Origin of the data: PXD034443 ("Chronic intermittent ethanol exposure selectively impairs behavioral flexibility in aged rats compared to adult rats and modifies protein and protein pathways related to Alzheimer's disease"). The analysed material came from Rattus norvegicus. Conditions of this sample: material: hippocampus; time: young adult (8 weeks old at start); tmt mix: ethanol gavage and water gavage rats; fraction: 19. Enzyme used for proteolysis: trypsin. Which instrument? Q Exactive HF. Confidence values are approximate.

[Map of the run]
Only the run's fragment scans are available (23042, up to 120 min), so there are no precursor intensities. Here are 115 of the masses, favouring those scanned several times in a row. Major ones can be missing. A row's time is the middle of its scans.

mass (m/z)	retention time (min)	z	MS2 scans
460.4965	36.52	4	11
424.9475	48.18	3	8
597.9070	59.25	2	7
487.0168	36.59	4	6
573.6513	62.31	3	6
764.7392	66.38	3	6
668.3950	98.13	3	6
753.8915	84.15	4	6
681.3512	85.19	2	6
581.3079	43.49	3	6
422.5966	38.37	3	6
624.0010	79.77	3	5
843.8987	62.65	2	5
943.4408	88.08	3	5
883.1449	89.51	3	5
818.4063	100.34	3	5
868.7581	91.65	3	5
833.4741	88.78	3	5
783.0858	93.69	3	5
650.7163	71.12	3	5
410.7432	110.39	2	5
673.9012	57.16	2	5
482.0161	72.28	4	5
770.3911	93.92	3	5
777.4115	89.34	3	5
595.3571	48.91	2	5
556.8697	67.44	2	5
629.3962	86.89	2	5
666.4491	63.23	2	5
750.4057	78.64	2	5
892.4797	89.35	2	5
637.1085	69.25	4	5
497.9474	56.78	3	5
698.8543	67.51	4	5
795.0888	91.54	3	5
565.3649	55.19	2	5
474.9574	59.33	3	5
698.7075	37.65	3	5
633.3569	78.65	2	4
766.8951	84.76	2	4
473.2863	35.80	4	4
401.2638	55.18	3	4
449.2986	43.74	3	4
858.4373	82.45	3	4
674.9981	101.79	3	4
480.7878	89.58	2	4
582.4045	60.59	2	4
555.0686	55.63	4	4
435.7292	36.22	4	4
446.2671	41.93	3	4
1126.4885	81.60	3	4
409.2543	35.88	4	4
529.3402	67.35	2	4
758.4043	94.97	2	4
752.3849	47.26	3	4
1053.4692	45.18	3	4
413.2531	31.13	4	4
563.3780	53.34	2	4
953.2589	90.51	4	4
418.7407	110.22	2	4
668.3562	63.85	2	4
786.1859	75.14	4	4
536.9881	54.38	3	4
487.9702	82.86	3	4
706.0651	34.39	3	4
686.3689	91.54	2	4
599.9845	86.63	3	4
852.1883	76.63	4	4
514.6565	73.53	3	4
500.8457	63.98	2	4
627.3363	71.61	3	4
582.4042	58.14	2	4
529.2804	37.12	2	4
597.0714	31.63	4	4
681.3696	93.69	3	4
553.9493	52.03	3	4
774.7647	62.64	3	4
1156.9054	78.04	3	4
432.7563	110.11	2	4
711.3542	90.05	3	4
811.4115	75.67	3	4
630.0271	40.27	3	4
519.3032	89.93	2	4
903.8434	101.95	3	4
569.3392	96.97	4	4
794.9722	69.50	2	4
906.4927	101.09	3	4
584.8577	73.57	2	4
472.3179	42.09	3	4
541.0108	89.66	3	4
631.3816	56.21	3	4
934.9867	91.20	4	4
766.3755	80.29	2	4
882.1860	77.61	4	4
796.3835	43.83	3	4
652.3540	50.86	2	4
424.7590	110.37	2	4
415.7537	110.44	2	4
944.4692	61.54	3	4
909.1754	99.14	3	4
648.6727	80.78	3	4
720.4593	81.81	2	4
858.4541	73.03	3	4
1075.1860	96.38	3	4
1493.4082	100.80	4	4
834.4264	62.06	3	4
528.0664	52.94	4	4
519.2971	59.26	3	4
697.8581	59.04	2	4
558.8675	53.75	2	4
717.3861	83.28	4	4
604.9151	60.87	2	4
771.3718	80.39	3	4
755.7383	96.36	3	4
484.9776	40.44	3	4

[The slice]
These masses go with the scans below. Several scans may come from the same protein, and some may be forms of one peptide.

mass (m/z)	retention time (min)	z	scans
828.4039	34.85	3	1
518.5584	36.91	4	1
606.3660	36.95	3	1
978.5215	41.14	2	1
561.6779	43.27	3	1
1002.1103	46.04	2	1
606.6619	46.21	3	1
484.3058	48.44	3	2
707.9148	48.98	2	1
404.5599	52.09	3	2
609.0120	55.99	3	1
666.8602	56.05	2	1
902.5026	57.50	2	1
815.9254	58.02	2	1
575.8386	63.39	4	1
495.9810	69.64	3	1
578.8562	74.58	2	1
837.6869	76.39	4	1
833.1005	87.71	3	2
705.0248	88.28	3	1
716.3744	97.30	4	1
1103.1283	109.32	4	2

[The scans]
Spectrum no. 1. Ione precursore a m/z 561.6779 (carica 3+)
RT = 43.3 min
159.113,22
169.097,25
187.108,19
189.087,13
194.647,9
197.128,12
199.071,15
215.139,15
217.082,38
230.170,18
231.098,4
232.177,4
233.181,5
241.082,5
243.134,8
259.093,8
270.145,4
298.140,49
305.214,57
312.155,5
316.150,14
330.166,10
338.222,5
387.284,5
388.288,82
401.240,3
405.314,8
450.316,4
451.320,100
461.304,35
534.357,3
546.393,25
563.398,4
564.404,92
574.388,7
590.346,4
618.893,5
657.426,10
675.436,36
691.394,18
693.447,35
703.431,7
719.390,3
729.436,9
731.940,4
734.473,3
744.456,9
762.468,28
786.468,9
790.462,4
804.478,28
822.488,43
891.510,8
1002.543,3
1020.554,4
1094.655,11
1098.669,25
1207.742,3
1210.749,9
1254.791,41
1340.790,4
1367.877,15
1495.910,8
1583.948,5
Explained peaks:
* 451.320 = y1
* 564.404 = y2
* 305.214 = cleaved tag
* 298.140 = b3-H2O
* 822.488 = y4
* 1254.791 = y5
* 217.082 = internal SE
* 675.436 = y3-H2O
* 693.447 = y3
* 804.478 = y4-H2O
* 762.468 = internal SELK[+304.2071]
* 546.393 = y2-H2O
* 169.097 = b2-H2O
* 159.113 = a2
* 187.108 = b2
* 691.394 = internal K[+304.2071]EE
* 215.139 = internal EL-CO
* 1367.877 = y6
* 199.071 = internal SE-H2O
* 316.150 = b3
* 189.087 = internal SE-CO
* 330.166 = internal SEL
* 243.134 = internal EL
* 259.093 = internal EE
* 338.222 = y3-H2O(2+)
* 241.082 = internal EE-H2O
* 1583.948 = y8
* 618.893 = y5-H2O(2+)
* 312.155 = internal SEL-H2O
* 231.098 = internal EE-CO
Top hit: VSELK[+304.2071]EELK[+304.2071]
Assignment confidence: 99%
Source protein: Heterogeneous nuclear ribonucleoprotein U (Hnrnpu, Q6IMY8)

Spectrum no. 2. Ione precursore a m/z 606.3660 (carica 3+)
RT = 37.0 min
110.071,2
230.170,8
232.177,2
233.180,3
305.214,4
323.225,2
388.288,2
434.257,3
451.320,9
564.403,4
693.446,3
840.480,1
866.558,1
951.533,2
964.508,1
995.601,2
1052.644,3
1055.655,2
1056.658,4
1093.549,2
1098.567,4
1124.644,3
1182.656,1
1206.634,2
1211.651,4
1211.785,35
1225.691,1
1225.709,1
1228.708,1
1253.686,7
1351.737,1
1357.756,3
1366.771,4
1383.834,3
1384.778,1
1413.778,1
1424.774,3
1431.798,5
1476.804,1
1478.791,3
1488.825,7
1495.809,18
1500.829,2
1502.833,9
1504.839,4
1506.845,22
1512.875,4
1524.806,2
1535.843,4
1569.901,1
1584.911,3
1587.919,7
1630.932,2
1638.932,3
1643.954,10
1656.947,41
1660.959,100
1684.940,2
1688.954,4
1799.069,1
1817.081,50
Explained peaks:
* 1817.081 = precursor
* 451.320 = y1
* 1253.686 = b5
* 305.214 = cleaved tag
* 1366.771 = b6
* 564.403 = y2
* 1124.644 = b4
* 434.257 = b1
* 693.446 = y3
* 1383.834 = y6
* 951.533 = y5
* 995.601 = b3
* 1225.691 = a5
* 866.558 = b2
Top hit: [+304.2071]-EK[+304.2071]EEELK[+304.2071]
Assignment confidence: 60%
Other candidates: [+304.2071]-EK[+304.2071]EEEIK[+304.2071] (25%)
Mass alone cannot separate the I and L versions.
Source protein: Myosin phosphatase Rho interacting protein (Mprip, A0A0G2JUR5) (or a close relative)

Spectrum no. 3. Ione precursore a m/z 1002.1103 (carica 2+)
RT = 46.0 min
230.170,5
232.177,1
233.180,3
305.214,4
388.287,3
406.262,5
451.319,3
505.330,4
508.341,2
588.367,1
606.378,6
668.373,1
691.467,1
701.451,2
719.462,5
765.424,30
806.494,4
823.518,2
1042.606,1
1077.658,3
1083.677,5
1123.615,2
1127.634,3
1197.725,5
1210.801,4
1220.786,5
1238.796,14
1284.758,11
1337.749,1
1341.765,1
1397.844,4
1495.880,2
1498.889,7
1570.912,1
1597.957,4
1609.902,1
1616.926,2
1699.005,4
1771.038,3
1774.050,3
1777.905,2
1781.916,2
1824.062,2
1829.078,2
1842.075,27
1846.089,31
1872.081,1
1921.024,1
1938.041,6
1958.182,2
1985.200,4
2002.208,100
Explained peaks:
* 765.424 = y4
* 1238.796 = b6
* 1284.758 = y6
* 1498.889 = y8
* 606.378 = b3
* 719.462 = b4
* 1197.725 = y5
* 1220.786 = b6-H2O
* 406.262 = b1
* 305.214 = cleaved tag
* 1597.957 = y9
* 505.330 = b2
* 1210.801 = a6
* 806.494 = b5
* 1397.844 = y7
* 451.319 = y1
* 508.341 = y2
* 701.451 = b4-H2O
* 1495.880 = b8
* 668.373 = y3
* 691.467 = a4
* 588.367 = b3-H2O
Top hit: [+304.2071]-TVTISK[+304.2071]PC[+57.0215]GK[+304.2071]
Assignment confidence: 99%
Source protein: Pleiotrophin (Ptn, P63090)

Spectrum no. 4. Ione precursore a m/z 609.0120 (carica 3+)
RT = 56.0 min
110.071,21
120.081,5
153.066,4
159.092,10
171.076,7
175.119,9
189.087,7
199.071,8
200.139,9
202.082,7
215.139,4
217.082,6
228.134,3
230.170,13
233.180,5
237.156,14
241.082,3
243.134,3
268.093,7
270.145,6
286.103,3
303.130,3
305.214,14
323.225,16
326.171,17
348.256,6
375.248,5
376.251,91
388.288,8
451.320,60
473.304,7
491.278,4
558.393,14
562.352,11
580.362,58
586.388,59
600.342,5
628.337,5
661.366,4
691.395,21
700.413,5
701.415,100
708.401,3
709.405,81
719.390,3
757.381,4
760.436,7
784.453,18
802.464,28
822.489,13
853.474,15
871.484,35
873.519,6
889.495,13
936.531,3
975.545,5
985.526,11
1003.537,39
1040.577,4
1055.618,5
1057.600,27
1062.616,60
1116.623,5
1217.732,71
Explained peaks:
* 701.415 = b4
* 376.251 = b1
* 709.405 = y3
* 451.320 = y1
* 586.388 = b3
* 580.362 = y2
* 1003.537 = b7
* 871.484 = b6-H2O
* 802.464 = b5
* 691.395 = y3-H2O
* 784.453 = b5-H2O
* 326.171 = internal PID
* 305.214 = cleaved tag
* 558.393 = a3
* 889.495 = b6
* 822.489 = y4
* 562.352 = y2-H2O
* 985.526 = b7-H2O
* 200.139 = internal NI-CO
* 199.071 = internal DT-H2O
* 202.082 = internal SN
* 189.087 = internal TS
* 171.076 = internal TS-H2O
* 473.304 = b2
* 348.256 = a1
* 217.082 = internal DT
* 1116.623 = b8
* 975.545 = a7
* 215.139 = internal IE-CO
* 936.531 = y5
* 243.134 = internal IE
* 303.130 = internal TSN
* 228.134 = internal NI
Top hit: [+304.2071]-APIDTSNIEEK[+304.2071]
Assignment confidence: 99%
Source protein: Exosome complex component RRP45 (Exosc9, Q4QR75)

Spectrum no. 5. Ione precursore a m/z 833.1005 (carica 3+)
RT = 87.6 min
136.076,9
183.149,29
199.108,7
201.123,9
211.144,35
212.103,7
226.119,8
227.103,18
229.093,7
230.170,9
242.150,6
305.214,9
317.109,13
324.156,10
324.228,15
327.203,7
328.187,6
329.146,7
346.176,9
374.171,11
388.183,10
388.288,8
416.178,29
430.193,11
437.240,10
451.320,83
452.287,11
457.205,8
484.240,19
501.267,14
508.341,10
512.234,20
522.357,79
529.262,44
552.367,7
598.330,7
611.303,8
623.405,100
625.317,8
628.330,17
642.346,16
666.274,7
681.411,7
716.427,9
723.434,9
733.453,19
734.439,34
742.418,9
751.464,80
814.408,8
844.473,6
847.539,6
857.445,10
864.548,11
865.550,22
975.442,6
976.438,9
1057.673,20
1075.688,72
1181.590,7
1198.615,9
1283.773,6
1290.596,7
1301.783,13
Explained peaks:
* 451.320 = y1
* 508.341 = y2
* 723.434 = y5
* 136.076 = imm(Y)
* 305.214 = cleaved tag
* 814.408 = b5
Top hit: [+304.2071]-YGMSAC[+57.0215]PFAPQLFGSAGK[+304.2071]
Assignment confidence: 60%
Other candidates: other (40%)
Source protein: Sterol carrier protein 2 (Scp2, P11915), if the peptide is right

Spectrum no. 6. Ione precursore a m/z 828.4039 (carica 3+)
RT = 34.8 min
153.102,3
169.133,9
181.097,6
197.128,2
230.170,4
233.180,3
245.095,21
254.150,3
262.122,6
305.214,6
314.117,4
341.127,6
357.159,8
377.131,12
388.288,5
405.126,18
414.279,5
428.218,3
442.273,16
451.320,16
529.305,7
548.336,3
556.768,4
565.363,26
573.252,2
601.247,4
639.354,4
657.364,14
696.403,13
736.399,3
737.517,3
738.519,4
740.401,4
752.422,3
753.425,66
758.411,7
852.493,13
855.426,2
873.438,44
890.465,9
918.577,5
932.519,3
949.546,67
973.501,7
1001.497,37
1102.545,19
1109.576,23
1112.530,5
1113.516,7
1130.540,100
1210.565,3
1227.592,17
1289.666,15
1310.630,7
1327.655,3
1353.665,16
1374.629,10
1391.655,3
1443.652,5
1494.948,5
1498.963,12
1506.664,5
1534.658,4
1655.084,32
Explained peaks:
* 1130.540 = b7
* 949.546 = y6
* 753.425 = y4
* 873.438 = b5
* 1001.497 = b6
* 565.363 = y2
* 1109.576 = y7
* 245.095 = internal PM[+15.9949]
* 1102.545 = a7
* 405.126 = internal PM[+15.9949]C[+57.0215]
* 1227.592 = b8
* 1353.665 = y9
* 451.320 = y1
* 442.273 = b1
* 1289.666 = y9-CH4SO
* 657.364 = b3
* 696.403 = y3
* 852.493 = y5
* 1374.629 = b9
* 169.133 = internal PV-CO
* 357.159 = internal C[+57.0215]PV
* 758.411 = b4
* 973.501 = a6
* 529.305 = b2
* 1113.516 = b7-NH3
* 1310.630 = b9-CH4SO
* 305.214 = cleaved tag
* 1506.664 = a10
* 1112.530 = b7-H2O
* 414.279 = a1
* 601.247 = internal PM[+15.9949]C[+57.0215]PV
* 639.354 = b3-H2O
* 1534.658 = b10
* 556.768 = b7-H2O(2+)
* 740.401 = b4-H2O
* 932.519 = y6-NH3
* 254.150 = internal PVG
* 736.399 = y4-NH3
* 1210.565 = b8-NH3
* 428.218 = b5-H2O(2+)
* 548.336 = y2-NH3
* 197.128 = internal PV
* 855.426 = b5-H2O
Top hit: [+304.2071]-HSQTDQEPM[+15.9949]C[+57.0215]PVGMNK[+304.2071]
Assignment confidence: 99%
Source protein: Collagen type IV alpha 2 chain (Col4a2, F1M6Q3)

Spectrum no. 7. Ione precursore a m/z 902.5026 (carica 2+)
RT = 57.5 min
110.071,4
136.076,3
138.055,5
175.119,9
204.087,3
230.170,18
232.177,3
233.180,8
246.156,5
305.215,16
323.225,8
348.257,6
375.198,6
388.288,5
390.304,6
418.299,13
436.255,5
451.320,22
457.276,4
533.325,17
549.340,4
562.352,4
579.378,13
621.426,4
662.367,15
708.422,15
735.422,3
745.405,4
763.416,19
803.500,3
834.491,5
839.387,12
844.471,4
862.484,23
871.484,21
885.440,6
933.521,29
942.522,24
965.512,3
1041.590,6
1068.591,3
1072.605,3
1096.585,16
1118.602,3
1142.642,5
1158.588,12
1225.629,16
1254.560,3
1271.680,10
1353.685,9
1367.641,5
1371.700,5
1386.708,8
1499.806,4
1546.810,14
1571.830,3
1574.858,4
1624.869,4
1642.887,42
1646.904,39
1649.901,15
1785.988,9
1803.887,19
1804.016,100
Explained peaks:
* 933.521 = b6
* 942.522 = y5
* 862.484 = b5
* 451.320 = y1
* 871.484 = y4
* 763.416 = b4
* 533.325 = b2
* 1225.629 = b8
* 305.215 = cleaved tag
* 1096.585 = b7
* 708.422 = y3
* 662.367 = b3
* 579.378 = y2
* 418.299 = b1
* 1271.680 = y8
* 1353.685 = b9
* 1386.708 = y9
* 1041.590 = y6
* 390.304 = a1
* 1142.642 = y7
* 834.491 = a5
* 844.471 = b5-H2O
* 745.405 = b4-H2O
* 562.352 = y2-NH3
* 735.422 = a4
* 136.076 = imm(Y)
* 1068.591 = a7
Top hit: [+304.2071]-LDETVAYEQK[+304.2071]
Assignment confidence: 99%
Source protein: Rho GTPase activating protein 25 (Arhgap25, A0A8I6A5M6)
Probable co-eluting peptide: [+304.2071]-MLTAQDVSYDEAR (2+, m/z 901.95): y1 175.119, y2 246.156, y3 375.198, b2 549.340, y7 839.387, y11 1254.560, y12 1367.641

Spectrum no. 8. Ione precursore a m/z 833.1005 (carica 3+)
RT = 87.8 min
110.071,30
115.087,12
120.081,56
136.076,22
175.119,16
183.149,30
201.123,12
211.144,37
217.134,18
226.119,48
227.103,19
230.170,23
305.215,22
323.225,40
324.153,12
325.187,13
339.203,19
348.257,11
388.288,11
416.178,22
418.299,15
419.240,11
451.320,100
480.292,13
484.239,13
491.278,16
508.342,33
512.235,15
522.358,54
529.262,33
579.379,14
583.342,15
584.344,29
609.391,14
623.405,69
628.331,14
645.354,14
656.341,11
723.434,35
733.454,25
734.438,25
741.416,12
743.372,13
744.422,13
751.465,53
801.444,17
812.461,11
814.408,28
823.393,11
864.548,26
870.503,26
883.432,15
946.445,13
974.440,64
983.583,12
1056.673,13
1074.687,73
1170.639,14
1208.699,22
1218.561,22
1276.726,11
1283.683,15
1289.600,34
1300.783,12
Explained peaks:
* 451.320 = y1
* 974.440 = b6
* 120.081 = imm(F)
* 723.434 = y5
* 1289.600 = b9
* 508.342 = y2
* 814.408 = b5
* 870.503 = y6
* 136.076 = imm(Y)
* 305.215 = cleaved tag
* 1218.561 = b8
* 1208.699 = y9
* 339.203 = internal PQL
* 579.379 = y3
* 743.372 = b4
* 946.445 = a6
* 983.583 = y7
* 656.341 = b3
Top hit: [+304.2071]-YGMSAC[+57.0215]PFAPQLFGSAGK[+304.2071]
Assignment confidence: 99%
Source protein: Sterol carrier protein 2 (Scp2, P11915)

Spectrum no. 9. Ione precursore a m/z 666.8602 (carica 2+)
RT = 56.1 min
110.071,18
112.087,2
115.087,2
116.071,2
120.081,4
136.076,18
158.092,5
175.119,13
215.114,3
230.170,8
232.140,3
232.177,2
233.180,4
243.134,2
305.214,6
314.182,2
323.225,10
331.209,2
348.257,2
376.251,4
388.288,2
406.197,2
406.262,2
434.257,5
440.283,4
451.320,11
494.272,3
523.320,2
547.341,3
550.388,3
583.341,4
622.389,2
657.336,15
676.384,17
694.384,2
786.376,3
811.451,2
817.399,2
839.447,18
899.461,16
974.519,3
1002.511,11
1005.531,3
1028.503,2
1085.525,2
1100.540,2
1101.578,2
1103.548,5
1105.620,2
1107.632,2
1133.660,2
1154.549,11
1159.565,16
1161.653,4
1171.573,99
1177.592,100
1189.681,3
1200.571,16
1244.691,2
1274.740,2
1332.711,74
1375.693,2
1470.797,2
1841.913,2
Explained peaks:
* 1332.711 = precursor
* 839.447 = b4
* 136.076 = imm(Y)
* 676.384 = b3
* 899.461 = y7
* 657.336 = y5
* 175.119 = y1
* 1002.511 = b5
* 305.214 = cleaved tag
* 434.257 = b1
* 158.092 = y1-NH3
* 232.140 = y2
* 974.519 = a5
* 786.376 = y6
* 547.341 = b2
* 215.114 = y2-NH3
* 494.272 = y4
* 314.182 = y3-NH3
* 112.087 = imm(R-NH3)
* 811.451 = a4
* 331.209 = y3
* 1101.578 = b6
* 406.262 = a1
* 406.197 = internal LEY
Top hit: [+304.2071]-ELEYYVGR
Assignment confidence: 99%
Source protein: NPC intracellular cholesterol transporter 1 (Npc1, G3V7K5)

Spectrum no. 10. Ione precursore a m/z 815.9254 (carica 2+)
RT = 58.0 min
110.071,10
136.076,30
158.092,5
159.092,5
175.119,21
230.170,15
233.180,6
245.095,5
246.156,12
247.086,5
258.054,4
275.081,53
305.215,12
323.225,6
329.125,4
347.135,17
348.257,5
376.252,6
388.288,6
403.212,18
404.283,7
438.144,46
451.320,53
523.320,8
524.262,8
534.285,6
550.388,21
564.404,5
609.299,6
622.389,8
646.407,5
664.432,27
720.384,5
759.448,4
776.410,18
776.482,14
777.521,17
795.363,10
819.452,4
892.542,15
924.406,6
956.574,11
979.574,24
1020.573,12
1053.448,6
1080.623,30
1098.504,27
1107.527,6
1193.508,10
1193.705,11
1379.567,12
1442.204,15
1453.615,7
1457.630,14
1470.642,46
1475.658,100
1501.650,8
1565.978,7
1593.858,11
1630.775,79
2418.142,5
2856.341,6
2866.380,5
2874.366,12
Explained peaks:
* 275.081 = b2
* 451.320 = y1
* 438.144 = b3
* 1080.623 = y7
* 136.076 = imm(Y)
* 664.432 = y3
* 979.574 = y6
* 550.388 = y2
* 777.521 = y4
* 892.542 = y5
* 305.215 = cleaved tag
* 1193.705 = y8
* 247.086 = a2
* 258.054 = b2-NH3
Top hit: NC[+57.0215]YLTSDLNVK[+304.2071]
Assignment confidence: 99%
Source protein: non-specific serine/threonine protein kinase (Lmtk2, A0A8I5ZW62)

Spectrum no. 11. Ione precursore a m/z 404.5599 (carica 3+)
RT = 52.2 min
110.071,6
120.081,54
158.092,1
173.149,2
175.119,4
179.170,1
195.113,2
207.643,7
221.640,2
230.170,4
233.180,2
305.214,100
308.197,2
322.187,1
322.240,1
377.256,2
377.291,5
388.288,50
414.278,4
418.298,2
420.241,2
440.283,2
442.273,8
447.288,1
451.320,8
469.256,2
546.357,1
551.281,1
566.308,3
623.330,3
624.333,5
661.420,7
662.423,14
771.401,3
Explained peaks:
* 305.214 = cleaved tag
* 120.081 = imm(F)
* 442.273 = b1
* 110.071 = imm(H)
* 414.278 = a1
* 175.119 = y1
* 566.308 = y4
* 623.330 = y5
* 469.256 = y3
* 221.640 = b1(2+)
* 322.187 = y2
* 158.092 = y1-NH3
Top hit: [+304.2071]-HFGPFFR
Assignment confidence: 99%
Source protein: NPC intracellular cholesterol transporter 1 (Npc1, G3V7K5)

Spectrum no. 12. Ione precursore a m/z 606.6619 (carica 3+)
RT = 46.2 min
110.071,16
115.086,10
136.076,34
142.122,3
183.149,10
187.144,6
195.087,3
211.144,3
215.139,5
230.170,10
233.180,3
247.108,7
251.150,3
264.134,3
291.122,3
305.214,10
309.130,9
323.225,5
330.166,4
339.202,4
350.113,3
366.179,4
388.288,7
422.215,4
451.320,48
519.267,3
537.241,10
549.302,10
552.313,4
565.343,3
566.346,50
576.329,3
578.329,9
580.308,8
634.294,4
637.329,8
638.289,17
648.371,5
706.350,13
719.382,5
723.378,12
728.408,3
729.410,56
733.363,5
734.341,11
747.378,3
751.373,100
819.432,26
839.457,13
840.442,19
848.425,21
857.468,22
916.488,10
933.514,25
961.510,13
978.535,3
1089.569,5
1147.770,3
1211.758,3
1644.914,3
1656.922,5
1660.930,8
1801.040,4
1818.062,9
Explained peaks:
* 751.373 = b7
* 729.410 = y3
* 566.346 = y2
* 451.320 = y1
* 136.076 = imm(Y)
* 933.514 = a9
* 857.468 = y4
* 848.425 = b8
* 840.442 = y4-NH3
* 110.071 = imm(H)
* 961.510 = b9
* 839.457 = y4-H2O
* 723.378 = a7
* 734.341 = b7-NH3
* 305.214 = cleaved tag
* 183.149 = internal PL-CO
* 309.130 = internal HGN
* 637.329 = b6
* 580.308 = b5
* 187.144 = a2
* 733.363 = b7-H2O
* 215.139 = b2
* 1089.569 = b10
* 366.179 = internal DIH
* 422.215 = internal IHGN
* 339.202 = internal PLQ
* 330.166 = b3
* 552.313 = a5
* 211.144 = internal PL
* 251.150 = internal IH
* 195.087 = internal HG
Top hit: LTDIHGNPLQYDK[+304.2071]
Assignment confidence: 99%
Source protein: 3'(2'),5'-bisphosphate nucleotidase 1 (Bpnt1, Q9Z1N4)

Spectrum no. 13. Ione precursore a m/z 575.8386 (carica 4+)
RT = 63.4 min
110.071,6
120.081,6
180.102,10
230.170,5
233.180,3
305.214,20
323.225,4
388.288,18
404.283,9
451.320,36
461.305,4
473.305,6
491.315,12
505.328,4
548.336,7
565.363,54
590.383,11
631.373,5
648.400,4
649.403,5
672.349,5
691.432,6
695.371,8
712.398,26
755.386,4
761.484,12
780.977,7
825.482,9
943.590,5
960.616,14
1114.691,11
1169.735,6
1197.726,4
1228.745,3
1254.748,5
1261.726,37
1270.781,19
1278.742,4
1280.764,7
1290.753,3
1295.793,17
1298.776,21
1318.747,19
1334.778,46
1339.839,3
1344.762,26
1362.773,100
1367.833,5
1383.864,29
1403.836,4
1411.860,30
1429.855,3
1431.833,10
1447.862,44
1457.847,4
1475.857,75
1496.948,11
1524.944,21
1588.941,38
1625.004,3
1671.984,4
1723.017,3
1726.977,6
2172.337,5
Explained peaks:
* 1362.773 = b10
* 1475.857 = b11
* 565.363 = y2
* 1334.778 = a10
* 1447.862 = a11
* 1588.941 = b12
* 1261.726 = b9
* 451.320 = y1
* 1411.860 = b11-CH4SO
* 712.398 = y3
* 1344.762 = b10-H2O
* 1524.944 = b12-CH4SO
* 1298.776 = b10-CH4SO
* 305.214 = cleaved tag
* 960.616 = b6
* 491.315 = b2
* 761.484 = y4-CH4SO
* 590.383 = b3
* 1114.691 = b8
* 825.482 = y4
* 404.283 = b1
* 695.371 = y3-NH3
* 548.336 = y2-NH3
* 691.432 = b4
* 473.305 = b2-H2O
* 943.590 = b6-NH3
* 1197.726 = b9-CH4SO
* 1457.847 = b11-H2O
* 648.400 = y3-CH4SO
* 1671.984 = b13-CH4SO
Top hit: [+304.2071]-VSVTIRPGM[+15.9949]TLLM[+15.9949]NK[+304.2071]
Assignment confidence: 98%
Source protein: D-dopachrome decarboxylase (Ddt, P80254)

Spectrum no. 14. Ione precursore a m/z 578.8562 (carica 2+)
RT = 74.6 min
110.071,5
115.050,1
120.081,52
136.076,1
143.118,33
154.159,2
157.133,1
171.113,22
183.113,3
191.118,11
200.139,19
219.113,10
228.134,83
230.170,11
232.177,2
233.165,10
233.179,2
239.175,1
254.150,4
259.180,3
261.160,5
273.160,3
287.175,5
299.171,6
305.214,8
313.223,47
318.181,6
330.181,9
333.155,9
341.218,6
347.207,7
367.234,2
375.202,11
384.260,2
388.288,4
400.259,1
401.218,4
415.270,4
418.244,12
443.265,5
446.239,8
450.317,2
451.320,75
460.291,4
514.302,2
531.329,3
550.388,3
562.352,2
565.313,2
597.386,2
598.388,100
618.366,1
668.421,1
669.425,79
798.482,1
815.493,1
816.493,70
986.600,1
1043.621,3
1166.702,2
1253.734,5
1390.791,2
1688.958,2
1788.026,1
Explained peaks:
* 598.388 = y2
* 228.134 = b3
* 669.425 = y3
* 451.320 = y1
* 816.493 = y4
* 120.081 = imm(F)
* 313.223 = a4
* 143.118 = a2
* 171.113 = b2
* 200.139 = a3
* 375.202 = internal GGIF
* 191.118 = internal FA-CO
* 219.113 = internal FA
* 233.165 = internal IF-CO
* 305.214 = cleaved tag
* 341.218 = b4
* 318.181 = internal GIF
* 261.160 = internal IF
* 1043.621 = y7
* 798.482 = y4-H2O
* 115.050 = internal GG
* 986.600 = y6
Top hit: IGGIFAFK[+304.2071]
Assignment confidence: 99%
Source protein: Sterol carrier protein 2 (Scp2, P11915)

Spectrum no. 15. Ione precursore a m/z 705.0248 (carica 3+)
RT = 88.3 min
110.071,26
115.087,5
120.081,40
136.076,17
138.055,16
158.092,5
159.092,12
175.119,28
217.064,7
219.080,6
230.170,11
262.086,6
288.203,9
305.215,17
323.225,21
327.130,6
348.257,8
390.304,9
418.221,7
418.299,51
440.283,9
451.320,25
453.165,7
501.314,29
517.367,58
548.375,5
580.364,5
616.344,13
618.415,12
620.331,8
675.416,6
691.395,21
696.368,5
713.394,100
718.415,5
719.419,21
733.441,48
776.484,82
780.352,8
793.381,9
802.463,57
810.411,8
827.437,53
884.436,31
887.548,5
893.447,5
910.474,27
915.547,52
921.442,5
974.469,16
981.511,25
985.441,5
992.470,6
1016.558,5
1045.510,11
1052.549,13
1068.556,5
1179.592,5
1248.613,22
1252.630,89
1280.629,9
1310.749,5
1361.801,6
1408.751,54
Explained peaks:
* 713.394 = y6
* 517.367 = b2
* 827.437 = y7
* 418.299 = b1
* 733.441 = b4
* 884.436 = b5
* 501.314 = y4
* 175.119 = y1
* 910.474 = y8-CH4SO
* 981.511 = y9-CH4SO
* 305.215 = cleaved tag
* 974.469 = y8
* 616.344 = y5
* 1052.549 = y10-CH4SO
* 618.415 = b3
* 1045.510 = y9
* 288.203 = y2
* 390.304 = a1
* 810.411 = y7-NH3
* 327.130 = internal NPD
* 1068.556 = b7
* 696.368 = y6-NH3
* 158.092 = y1-NH3
Top hit: [+304.2071]-LVTDC[+47.9847]IAAM[+15.9949]NPDNVLR
Assignment confidence: 90%
Source protein: 3'(2'),5'-bisphosphate nucleotidase 1 (Bpnt1, Q9Z1N4)

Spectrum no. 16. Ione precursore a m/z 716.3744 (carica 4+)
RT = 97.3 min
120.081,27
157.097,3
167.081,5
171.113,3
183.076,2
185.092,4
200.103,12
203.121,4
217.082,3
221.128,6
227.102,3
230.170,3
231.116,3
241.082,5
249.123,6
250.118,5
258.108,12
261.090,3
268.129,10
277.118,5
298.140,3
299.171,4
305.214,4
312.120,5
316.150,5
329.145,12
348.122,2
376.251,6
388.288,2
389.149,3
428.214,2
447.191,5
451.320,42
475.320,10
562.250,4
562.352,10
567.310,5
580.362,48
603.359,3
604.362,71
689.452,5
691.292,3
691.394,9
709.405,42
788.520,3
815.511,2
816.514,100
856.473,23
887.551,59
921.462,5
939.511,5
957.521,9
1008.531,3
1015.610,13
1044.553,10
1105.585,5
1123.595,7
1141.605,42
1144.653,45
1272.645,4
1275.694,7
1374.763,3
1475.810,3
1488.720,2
Explained peaks:
* 816.514 = b5
* 604.362 = b3
* 887.551 = b6
* 580.362 = y2
* 1144.653 = b8
* 451.320 = y1
* 1141.605 = y7
* 709.405 = y3
* 120.081 = imm(F)
* 856.473 = y4
* 1015.610 = b7
* 329.145 = internal AQE
* 258.108 = internal QE
* 200.103 = internal AQ
* 562.352 = y2-H2O
* 1044.553 = y6
* 475.320 = b2
* 957.521 = y5
* 691.394 = y3-H2O
* 1123.595 = y7-H2O
* 1275.694 = b9
* 249.123 = internal TF
* 376.251 = b1
* 221.128 = internal TF-CO
* 316.150 = internal VTD
* 167.081 = internal PS-H2O
* 277.118 = internal FE
* 939.511 = y5-H2O
* 447.191 = internal MVTD
* 1272.645 = y8
* 305.214 = cleaved tag
* 185.092 = internal PS
* 562.250 = internal PSTFE
* 203.121 = internal MV-CO
* 299.171 = internal VAQ
* 298.140 = internal VTD-H2O
* 261.090 = internal EM
* 217.082 = internal TD
* 389.149 = internal QEM
* 231.116 = internal MV
* 1475.810 = b11
* 1374.763 = b10
* 171.113 = internal VA
* 788.520 = a5
* 157.097 = internal PS-CO
* 691.292 = internal PSTFEE
* 428.214 = internal VAQE
* 348.122 = internal TDM
* 1488.720 = y10
Top hit: [+304.2071]-AVEIVAQEMVTDMPSTFEEK[+304.2071]
Assignment confidence: 99%
Source protein: Sterol carrier protein 2 (Scp2, P11915)

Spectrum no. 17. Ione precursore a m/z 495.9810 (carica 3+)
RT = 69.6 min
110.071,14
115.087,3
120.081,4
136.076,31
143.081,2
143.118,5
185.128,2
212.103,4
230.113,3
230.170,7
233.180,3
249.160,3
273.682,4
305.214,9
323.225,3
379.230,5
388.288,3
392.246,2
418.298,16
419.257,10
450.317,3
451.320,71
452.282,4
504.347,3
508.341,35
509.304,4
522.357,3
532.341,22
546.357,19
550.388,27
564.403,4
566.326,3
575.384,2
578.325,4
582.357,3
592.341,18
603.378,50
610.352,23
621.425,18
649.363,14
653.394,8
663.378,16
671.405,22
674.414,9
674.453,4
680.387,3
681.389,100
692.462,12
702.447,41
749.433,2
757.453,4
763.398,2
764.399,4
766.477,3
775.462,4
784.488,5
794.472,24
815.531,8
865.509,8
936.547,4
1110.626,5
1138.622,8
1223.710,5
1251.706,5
Explained peaks:
* 681.389 = b4
* 451.320 = y1
* 550.388 = y2
* 794.472 = b5
* 610.352 = b3
* 592.341 = b3-H2O
* 621.425 = y3
* 663.378 = b4-H2O
* 692.462 = y4
* 305.214 = cleaved tag
* 865.509 = b6
* 653.394 = a4
* 212.103 = internal GTA-H2O
* 120.081 = imm(F)
* 936.547 = b7
* 452.282 = b1
* 509.304 = b2
* 674.453 = y4-H2O
* 230.113 = internal GTA
* 766.477 = a5
* 115.087 = internal AA-CO
* 582.357 = a3
* 143.081 = internal AA
* 185.128 = internal AI
Top hit: [+304.2071]-FGTAIAAVK[+304.2071]
Assignment confidence: 99%
Source protein: Integrin alpha-1 (Itga1, P18614)

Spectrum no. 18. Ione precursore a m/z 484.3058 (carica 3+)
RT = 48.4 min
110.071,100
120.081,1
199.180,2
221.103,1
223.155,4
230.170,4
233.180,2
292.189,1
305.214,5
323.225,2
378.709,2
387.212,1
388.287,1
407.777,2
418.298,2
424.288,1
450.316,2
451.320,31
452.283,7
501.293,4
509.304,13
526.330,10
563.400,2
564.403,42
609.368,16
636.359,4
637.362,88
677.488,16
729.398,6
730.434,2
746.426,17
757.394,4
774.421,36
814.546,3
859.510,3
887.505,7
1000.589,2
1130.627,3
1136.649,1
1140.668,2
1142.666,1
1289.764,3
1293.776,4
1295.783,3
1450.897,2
Explained peaks:
* 110.071 = imm(H)
* 637.362 = b3
* 564.403 = y2
* 774.421 = b4
* 451.320 = y1
* 746.426 = a4
* 609.368 = a3
* 677.488 = y3
* 509.304 = b2
* 452.283 = b1
* 887.505 = b5
* 305.214 = cleaved tag
* 757.394 = b4-NH3
* 859.510 = a5
* 814.546 = y4
* 407.777 = y4(2+)
* 378.709 = b4-H2O(2+)
* 1000.589 = b6
* 1450.897 = precursor
* 424.288 = a1
* 120.081 = imm(F)
Top hit: [+304.2071]-FGQHLIK[+304.2071]
Assignment confidence: 99%
Source protein: Bis(5'-adenosyl)-triphosphatase (Fhit, Q9JIX3)

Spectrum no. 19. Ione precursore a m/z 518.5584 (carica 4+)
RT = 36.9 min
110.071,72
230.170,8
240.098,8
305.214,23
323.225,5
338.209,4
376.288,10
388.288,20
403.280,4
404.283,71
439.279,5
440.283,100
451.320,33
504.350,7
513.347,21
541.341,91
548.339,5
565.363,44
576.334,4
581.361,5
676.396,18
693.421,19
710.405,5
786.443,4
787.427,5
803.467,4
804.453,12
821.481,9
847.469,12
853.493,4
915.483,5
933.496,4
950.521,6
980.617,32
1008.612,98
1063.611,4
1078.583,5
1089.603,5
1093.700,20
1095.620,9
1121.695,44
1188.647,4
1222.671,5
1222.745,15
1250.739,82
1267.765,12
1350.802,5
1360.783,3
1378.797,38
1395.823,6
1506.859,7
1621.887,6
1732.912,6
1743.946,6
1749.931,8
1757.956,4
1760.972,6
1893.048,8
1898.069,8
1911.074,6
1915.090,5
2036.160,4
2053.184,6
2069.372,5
Explained peaks: none made
Top hit: no reliable match

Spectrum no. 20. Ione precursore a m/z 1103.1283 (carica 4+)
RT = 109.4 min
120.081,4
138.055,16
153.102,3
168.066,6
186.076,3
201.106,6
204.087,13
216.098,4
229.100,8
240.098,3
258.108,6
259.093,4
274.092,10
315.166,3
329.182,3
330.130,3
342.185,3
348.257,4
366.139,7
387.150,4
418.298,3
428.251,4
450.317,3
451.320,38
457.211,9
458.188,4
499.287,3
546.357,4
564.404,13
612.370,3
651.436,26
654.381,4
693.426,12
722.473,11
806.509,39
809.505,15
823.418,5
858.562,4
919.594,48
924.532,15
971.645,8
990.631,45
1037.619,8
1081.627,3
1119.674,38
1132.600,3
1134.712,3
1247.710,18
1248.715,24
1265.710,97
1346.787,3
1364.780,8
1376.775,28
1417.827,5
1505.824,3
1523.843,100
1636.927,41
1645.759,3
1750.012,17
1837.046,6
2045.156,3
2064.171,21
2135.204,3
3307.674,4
Explained peaks:
* 1523.843 = b10
* 1265.710 = y9
* 919.594 = b5
* 990.631 = b6
* 1636.927 = b11
* 806.509 = b4
* 451.320 = y1
* 1119.674 = b7
* 1376.775 = b9
* 651.436 = y3
* 1248.715 = b8
* 2064.171 = b15
* 1247.710 = y9-H2O
* 1750.012 = b12
* 924.532 = y6
* 809.505 = y5
* 564.404 = y2
* 693.426 = b3
* 722.473 = y4
* 457.211 = internal PMLD
* 1364.780 = y10
* 229.100 = internal PM
* 1037.619 = y7
* 1837.046 = b13
* 201.106 = internal PM-CO
* 258.108 = internal EQ
* 216.098 = internal SQ
* 458.188 = internal AEEQ
* 120.081 = imm(F)
* 546.357 = b2
* 259.093 = internal EE
* 428.251 = internal LSQV
* 387.150 = internal EEQ
* 2135.204 = b16
* 240.098 = internal EQ-H2O
* 418.298 = b1
* 1505.824 = b10-H2O
* 315.166 = internal SQV
* 342.185 = internal PML
* 330.130 = internal AEE
* 329.182 = internal LSQ
Top hit: [+304.2071]-LQFILAEEQFILSQVALLEQVNTLVPMLDSASIK[+304.2071]
Assignment confidence: 99%
Source protein: Dynactin 3-like 1 (Dctn3, D4A1B8)

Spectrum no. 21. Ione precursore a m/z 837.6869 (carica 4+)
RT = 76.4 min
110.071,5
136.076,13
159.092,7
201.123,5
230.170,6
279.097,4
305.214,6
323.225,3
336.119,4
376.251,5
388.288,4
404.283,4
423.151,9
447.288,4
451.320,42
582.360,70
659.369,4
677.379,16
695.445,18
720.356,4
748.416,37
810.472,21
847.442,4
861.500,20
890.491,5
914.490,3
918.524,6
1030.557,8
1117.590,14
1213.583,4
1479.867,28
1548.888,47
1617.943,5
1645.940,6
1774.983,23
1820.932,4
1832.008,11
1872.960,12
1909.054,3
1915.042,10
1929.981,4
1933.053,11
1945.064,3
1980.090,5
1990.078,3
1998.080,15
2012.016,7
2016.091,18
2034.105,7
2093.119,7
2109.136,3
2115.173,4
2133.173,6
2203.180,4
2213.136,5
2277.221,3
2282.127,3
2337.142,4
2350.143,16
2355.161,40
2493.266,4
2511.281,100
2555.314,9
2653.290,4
Explained peaks:
* 582.360 = y2
* 1548.888 = b10-H3PO4
* 451.320 = y1
* 748.416 = b5
* 1479.867 = b9
* 1774.983 = b12-H3PO4
* 810.472 = y4
* 861.500 = b6
* 695.445 = y3
* 677.379 = b4
* 1117.590 = y7
* 136.076 = imm(Y)
* 1872.960 = b12
* 1832.008 = b13-H3PO4
* 1933.053 = b14-H3PO4
* 2555.314 = b20-H3PO4
* 423.151 = internal SGYD
* 1030.557 = y6
* 2034.105 = b15-H3PO4
* 918.524 = b7
* 305.214 = cleaved tag
* 1645.940 = b11-H3PO4
* 2133.173 = b16-H3PO4
* 376.251 = b1
* 2213.136 = b16-H2O
* 201.123 = internal TV
* 1929.981 = b13
* 336.119 = internal GYD
* 2203.180 = y15-H3PO4
* 2653.290 = b20
* 279.097 = internal YD
* 447.288 = b2
* 2277.221 = b18-H3PO4
Top hit: [+304.2071]-AATEALGEK[+304.2071]S[+79.9663]PEGTTVSGYDIMK[+304.2071]
Assignment confidence: 98%
Source protein: Myosin phosphatase Rho interacting protein (Mprip, A0A0G2JUR5)

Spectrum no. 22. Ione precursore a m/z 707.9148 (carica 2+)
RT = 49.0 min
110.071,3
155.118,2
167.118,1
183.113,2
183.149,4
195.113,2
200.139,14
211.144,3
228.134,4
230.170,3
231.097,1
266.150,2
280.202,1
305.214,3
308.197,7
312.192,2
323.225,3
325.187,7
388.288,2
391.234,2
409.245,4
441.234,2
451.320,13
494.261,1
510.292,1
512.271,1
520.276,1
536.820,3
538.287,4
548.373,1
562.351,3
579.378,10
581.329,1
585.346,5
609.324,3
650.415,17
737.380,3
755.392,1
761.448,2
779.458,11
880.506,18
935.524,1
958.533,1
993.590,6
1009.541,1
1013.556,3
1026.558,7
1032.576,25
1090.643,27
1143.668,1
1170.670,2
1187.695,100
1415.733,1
Explained peaks:
* 1187.695 = y8
* 1090.643 = y7
* 880.506 = y5
* 650.415 = y3
* 200.139 = a2
* 451.320 = y1
* 779.458 = y4
* 579.378 = y2
* 308.197 = internal LPP
* 325.187 = b3
* 993.590 = y6
* 585.346 = y8-H2O(2+)
* 538.287 = internal PPLTE
* 228.134 = b2
* 183.149 = internal LP-CO
* 409.245 = internal PPLT
* 211.144 = internal LP
* 609.324 = internal PPLTEA
* 562.351 = y2-NH3
* 305.214 = cleaved tag
* 536.820 = y7-H2O(2+)
* 195.113 = internal PP
* 312.192 = internal PLT
* 1170.670 = y8-NH3
* 441.234 = internal PLTE
* 761.448 = y4-H2O
* 167.118 = internal PP-CO
* 512.271 = internal PLTEA
* 231.097 = internal TE
Top hit: NLPPLTEAQK[+304.2071]
Assignment confidence: 99%
Source protein: COP9 signalosome subunit 7A (Cops7a, A0A8I5ZU93)

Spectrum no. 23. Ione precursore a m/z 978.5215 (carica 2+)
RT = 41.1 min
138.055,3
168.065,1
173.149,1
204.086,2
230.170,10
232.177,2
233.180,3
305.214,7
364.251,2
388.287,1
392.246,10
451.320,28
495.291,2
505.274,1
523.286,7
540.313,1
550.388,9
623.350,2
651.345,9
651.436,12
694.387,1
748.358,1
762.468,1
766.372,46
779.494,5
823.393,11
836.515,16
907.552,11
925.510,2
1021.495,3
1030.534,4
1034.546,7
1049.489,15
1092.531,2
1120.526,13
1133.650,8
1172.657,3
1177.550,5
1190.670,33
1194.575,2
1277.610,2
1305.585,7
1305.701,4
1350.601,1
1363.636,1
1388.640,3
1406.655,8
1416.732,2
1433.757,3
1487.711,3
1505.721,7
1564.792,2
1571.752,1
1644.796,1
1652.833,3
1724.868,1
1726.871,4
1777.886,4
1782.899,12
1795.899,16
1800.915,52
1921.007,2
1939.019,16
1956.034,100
Explained peaks:
* 1956.034 = precursor
* 766.372 = b4
* 1190.670 = y9
* 451.320 = y1
* 836.515 = y5
* 1049.489 = b7
* 1120.526 = b8
* 651.436 = y3
* 823.393 = b5
* 907.552 = y6
* 392.246 = b1
* 651.345 = b3
* 550.388 = y2
* 1406.655 = b11
* 1133.650 = y8
* 1505.721 = b12
* 305.214 = cleaved tag
* 523.286 = b2
* 779.494 = y4
* 1177.550 = b9
* 1305.701 = y10
* 1021.495 = a7
* 1172.657 = y9-H2O
* 1487.711 = b12-H2O
* 1388.640 = b11-H2O
* 1433.757 = y11
* 1416.732 = y11-NH3
* 623.350 = a3
* 495.291 = a2
* 1092.531 = a8
* 1564.792 = y12
* 364.251 = a1
* 762.468 = y4-NH3
* 505.274 = b2-H2O
* 748.358 = b4-H2O
Top hit: [+304.2071]-SMQDGPEAGQTVK[+304.2071]
Assignment confidence: 99%
Source protein: Bis(5'-adenosyl)-triphosphatase (Fhit, Q9JIX3)

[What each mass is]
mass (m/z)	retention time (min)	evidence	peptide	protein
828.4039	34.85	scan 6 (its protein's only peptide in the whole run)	[+304.2071]-HSQTDQEPM[+15.9949]C[+57.0215]PVGMNK[+304.2071]	Col4a2 (rests on one peptide)
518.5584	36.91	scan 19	unknown	-
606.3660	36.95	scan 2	[+304.2071]-EK[+304.2071]EEELK[+304.2071] (I or L uncertain)	Mprip (or a close relative)
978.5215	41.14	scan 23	[+304.2071]-SMQDGPEAGQTVK[+304.2071]	Fhit
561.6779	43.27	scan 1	VSELK[+304.2071]EELK[+304.2071]	Hnrnpu
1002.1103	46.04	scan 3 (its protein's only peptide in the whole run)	[+304.2071]-TVTISK[+304.2071]PC[+57.0215]GK[+304.2071]	Ptn (rests on one peptide)
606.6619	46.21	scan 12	LTDIHGNPLQYDK[+304.2071]	Bpnt1
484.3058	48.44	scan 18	[+304.2071]-FGQHLIK[+304.2071]	Fhit
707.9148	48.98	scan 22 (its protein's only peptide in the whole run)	NLPPLTEAQK[+304.2071]	Cops7a (rests on one peptide)
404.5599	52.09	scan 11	[+304.2071]-HFGPFFR	Npc1
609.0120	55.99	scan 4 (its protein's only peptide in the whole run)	[+304.2071]-APIDTSNIEEK[+304.2071]	Exosc9 (rests on one peptide)
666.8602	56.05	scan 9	[+304.2071]-ELEYYVGR	Npc1
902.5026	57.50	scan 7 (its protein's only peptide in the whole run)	[+304.2071]-LDETVAYEQK[+304.2071]	Arhgap25 (rests on one peptide)
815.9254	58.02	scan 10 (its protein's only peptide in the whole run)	NC[+57.0215]YLTSDLNVK[+304.2071]	Lmtk2 (rests on one peptide)
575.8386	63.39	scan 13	[+304.2071]-VSVTIRPGM[+15.9949]TLLM[+15.9949]NK[+304.2071]	Ddt
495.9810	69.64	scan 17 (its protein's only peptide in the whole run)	[+304.2071]-FGTAIAAVK[+304.2071]	Itga1 (rests on one peptide)
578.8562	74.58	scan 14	IGGIFAFK[+304.2071]	Scp2
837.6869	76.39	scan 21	[+304.2071]-AATEALGEK[+304.2071]S[+79.9663]PEGTTVSGYDIMK[+304.2071]	Mprip
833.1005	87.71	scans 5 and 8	[+304.2071]-YGMSAC[+57.0215]PFAPQLFGSAGK[+304.2071]	Scp2
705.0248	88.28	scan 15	[+304.2071]-LVTDC[+47.9847]IAAM[+15.9949]NPDNVLR	Bpnt1
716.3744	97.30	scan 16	[+304.2071]-AVEIVAQEMVTDMPSTFEEK[+304.2071]	Scp2
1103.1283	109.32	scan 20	[+304.2071]-LQFILAEEQFILSQVALLEQVNTLVPMLDSASIK[+304.2071]	Dctn3

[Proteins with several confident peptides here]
- Scans 2 and 21: 2 peptides of Myosin phosphatase Rho interacting protein (Mprip, A0A0G2JUR5). These scans cover residues 1169-1175 and 2358-2380 of its 2428 residues. 1 of the peptides could also come from a close relative.
- Scans 8, 14 and 16: 3 peptides of Sterol carrier protein 2 (Scp2, P11915). These scans cover residues 151-168, 251-270 and 455-462 of its 547 residues. Scan 5 may belong here too.
- Scans 9 and 11: 2 peptides of NPC intracellular cholesterol transporter 1 (Npc1, G3V7K5). These scans cover residues 144-151 and 399-405 of its 1278 residues.
- Scans 12 and 15: 2 peptides of 3'(2'),5'-bisphosphate nucleotidase 1 (Bpnt1, Q9Z1N4). These scans cover residues 202-217 and 262-274 of its 308 residues.
- Scans 18 and 23: 2 peptides of Bis(5'-adenosyl)-triphosphatase (Fhit, Q9JIX3). These scans cover residues 5-11 and 81-93 of its 150 residues.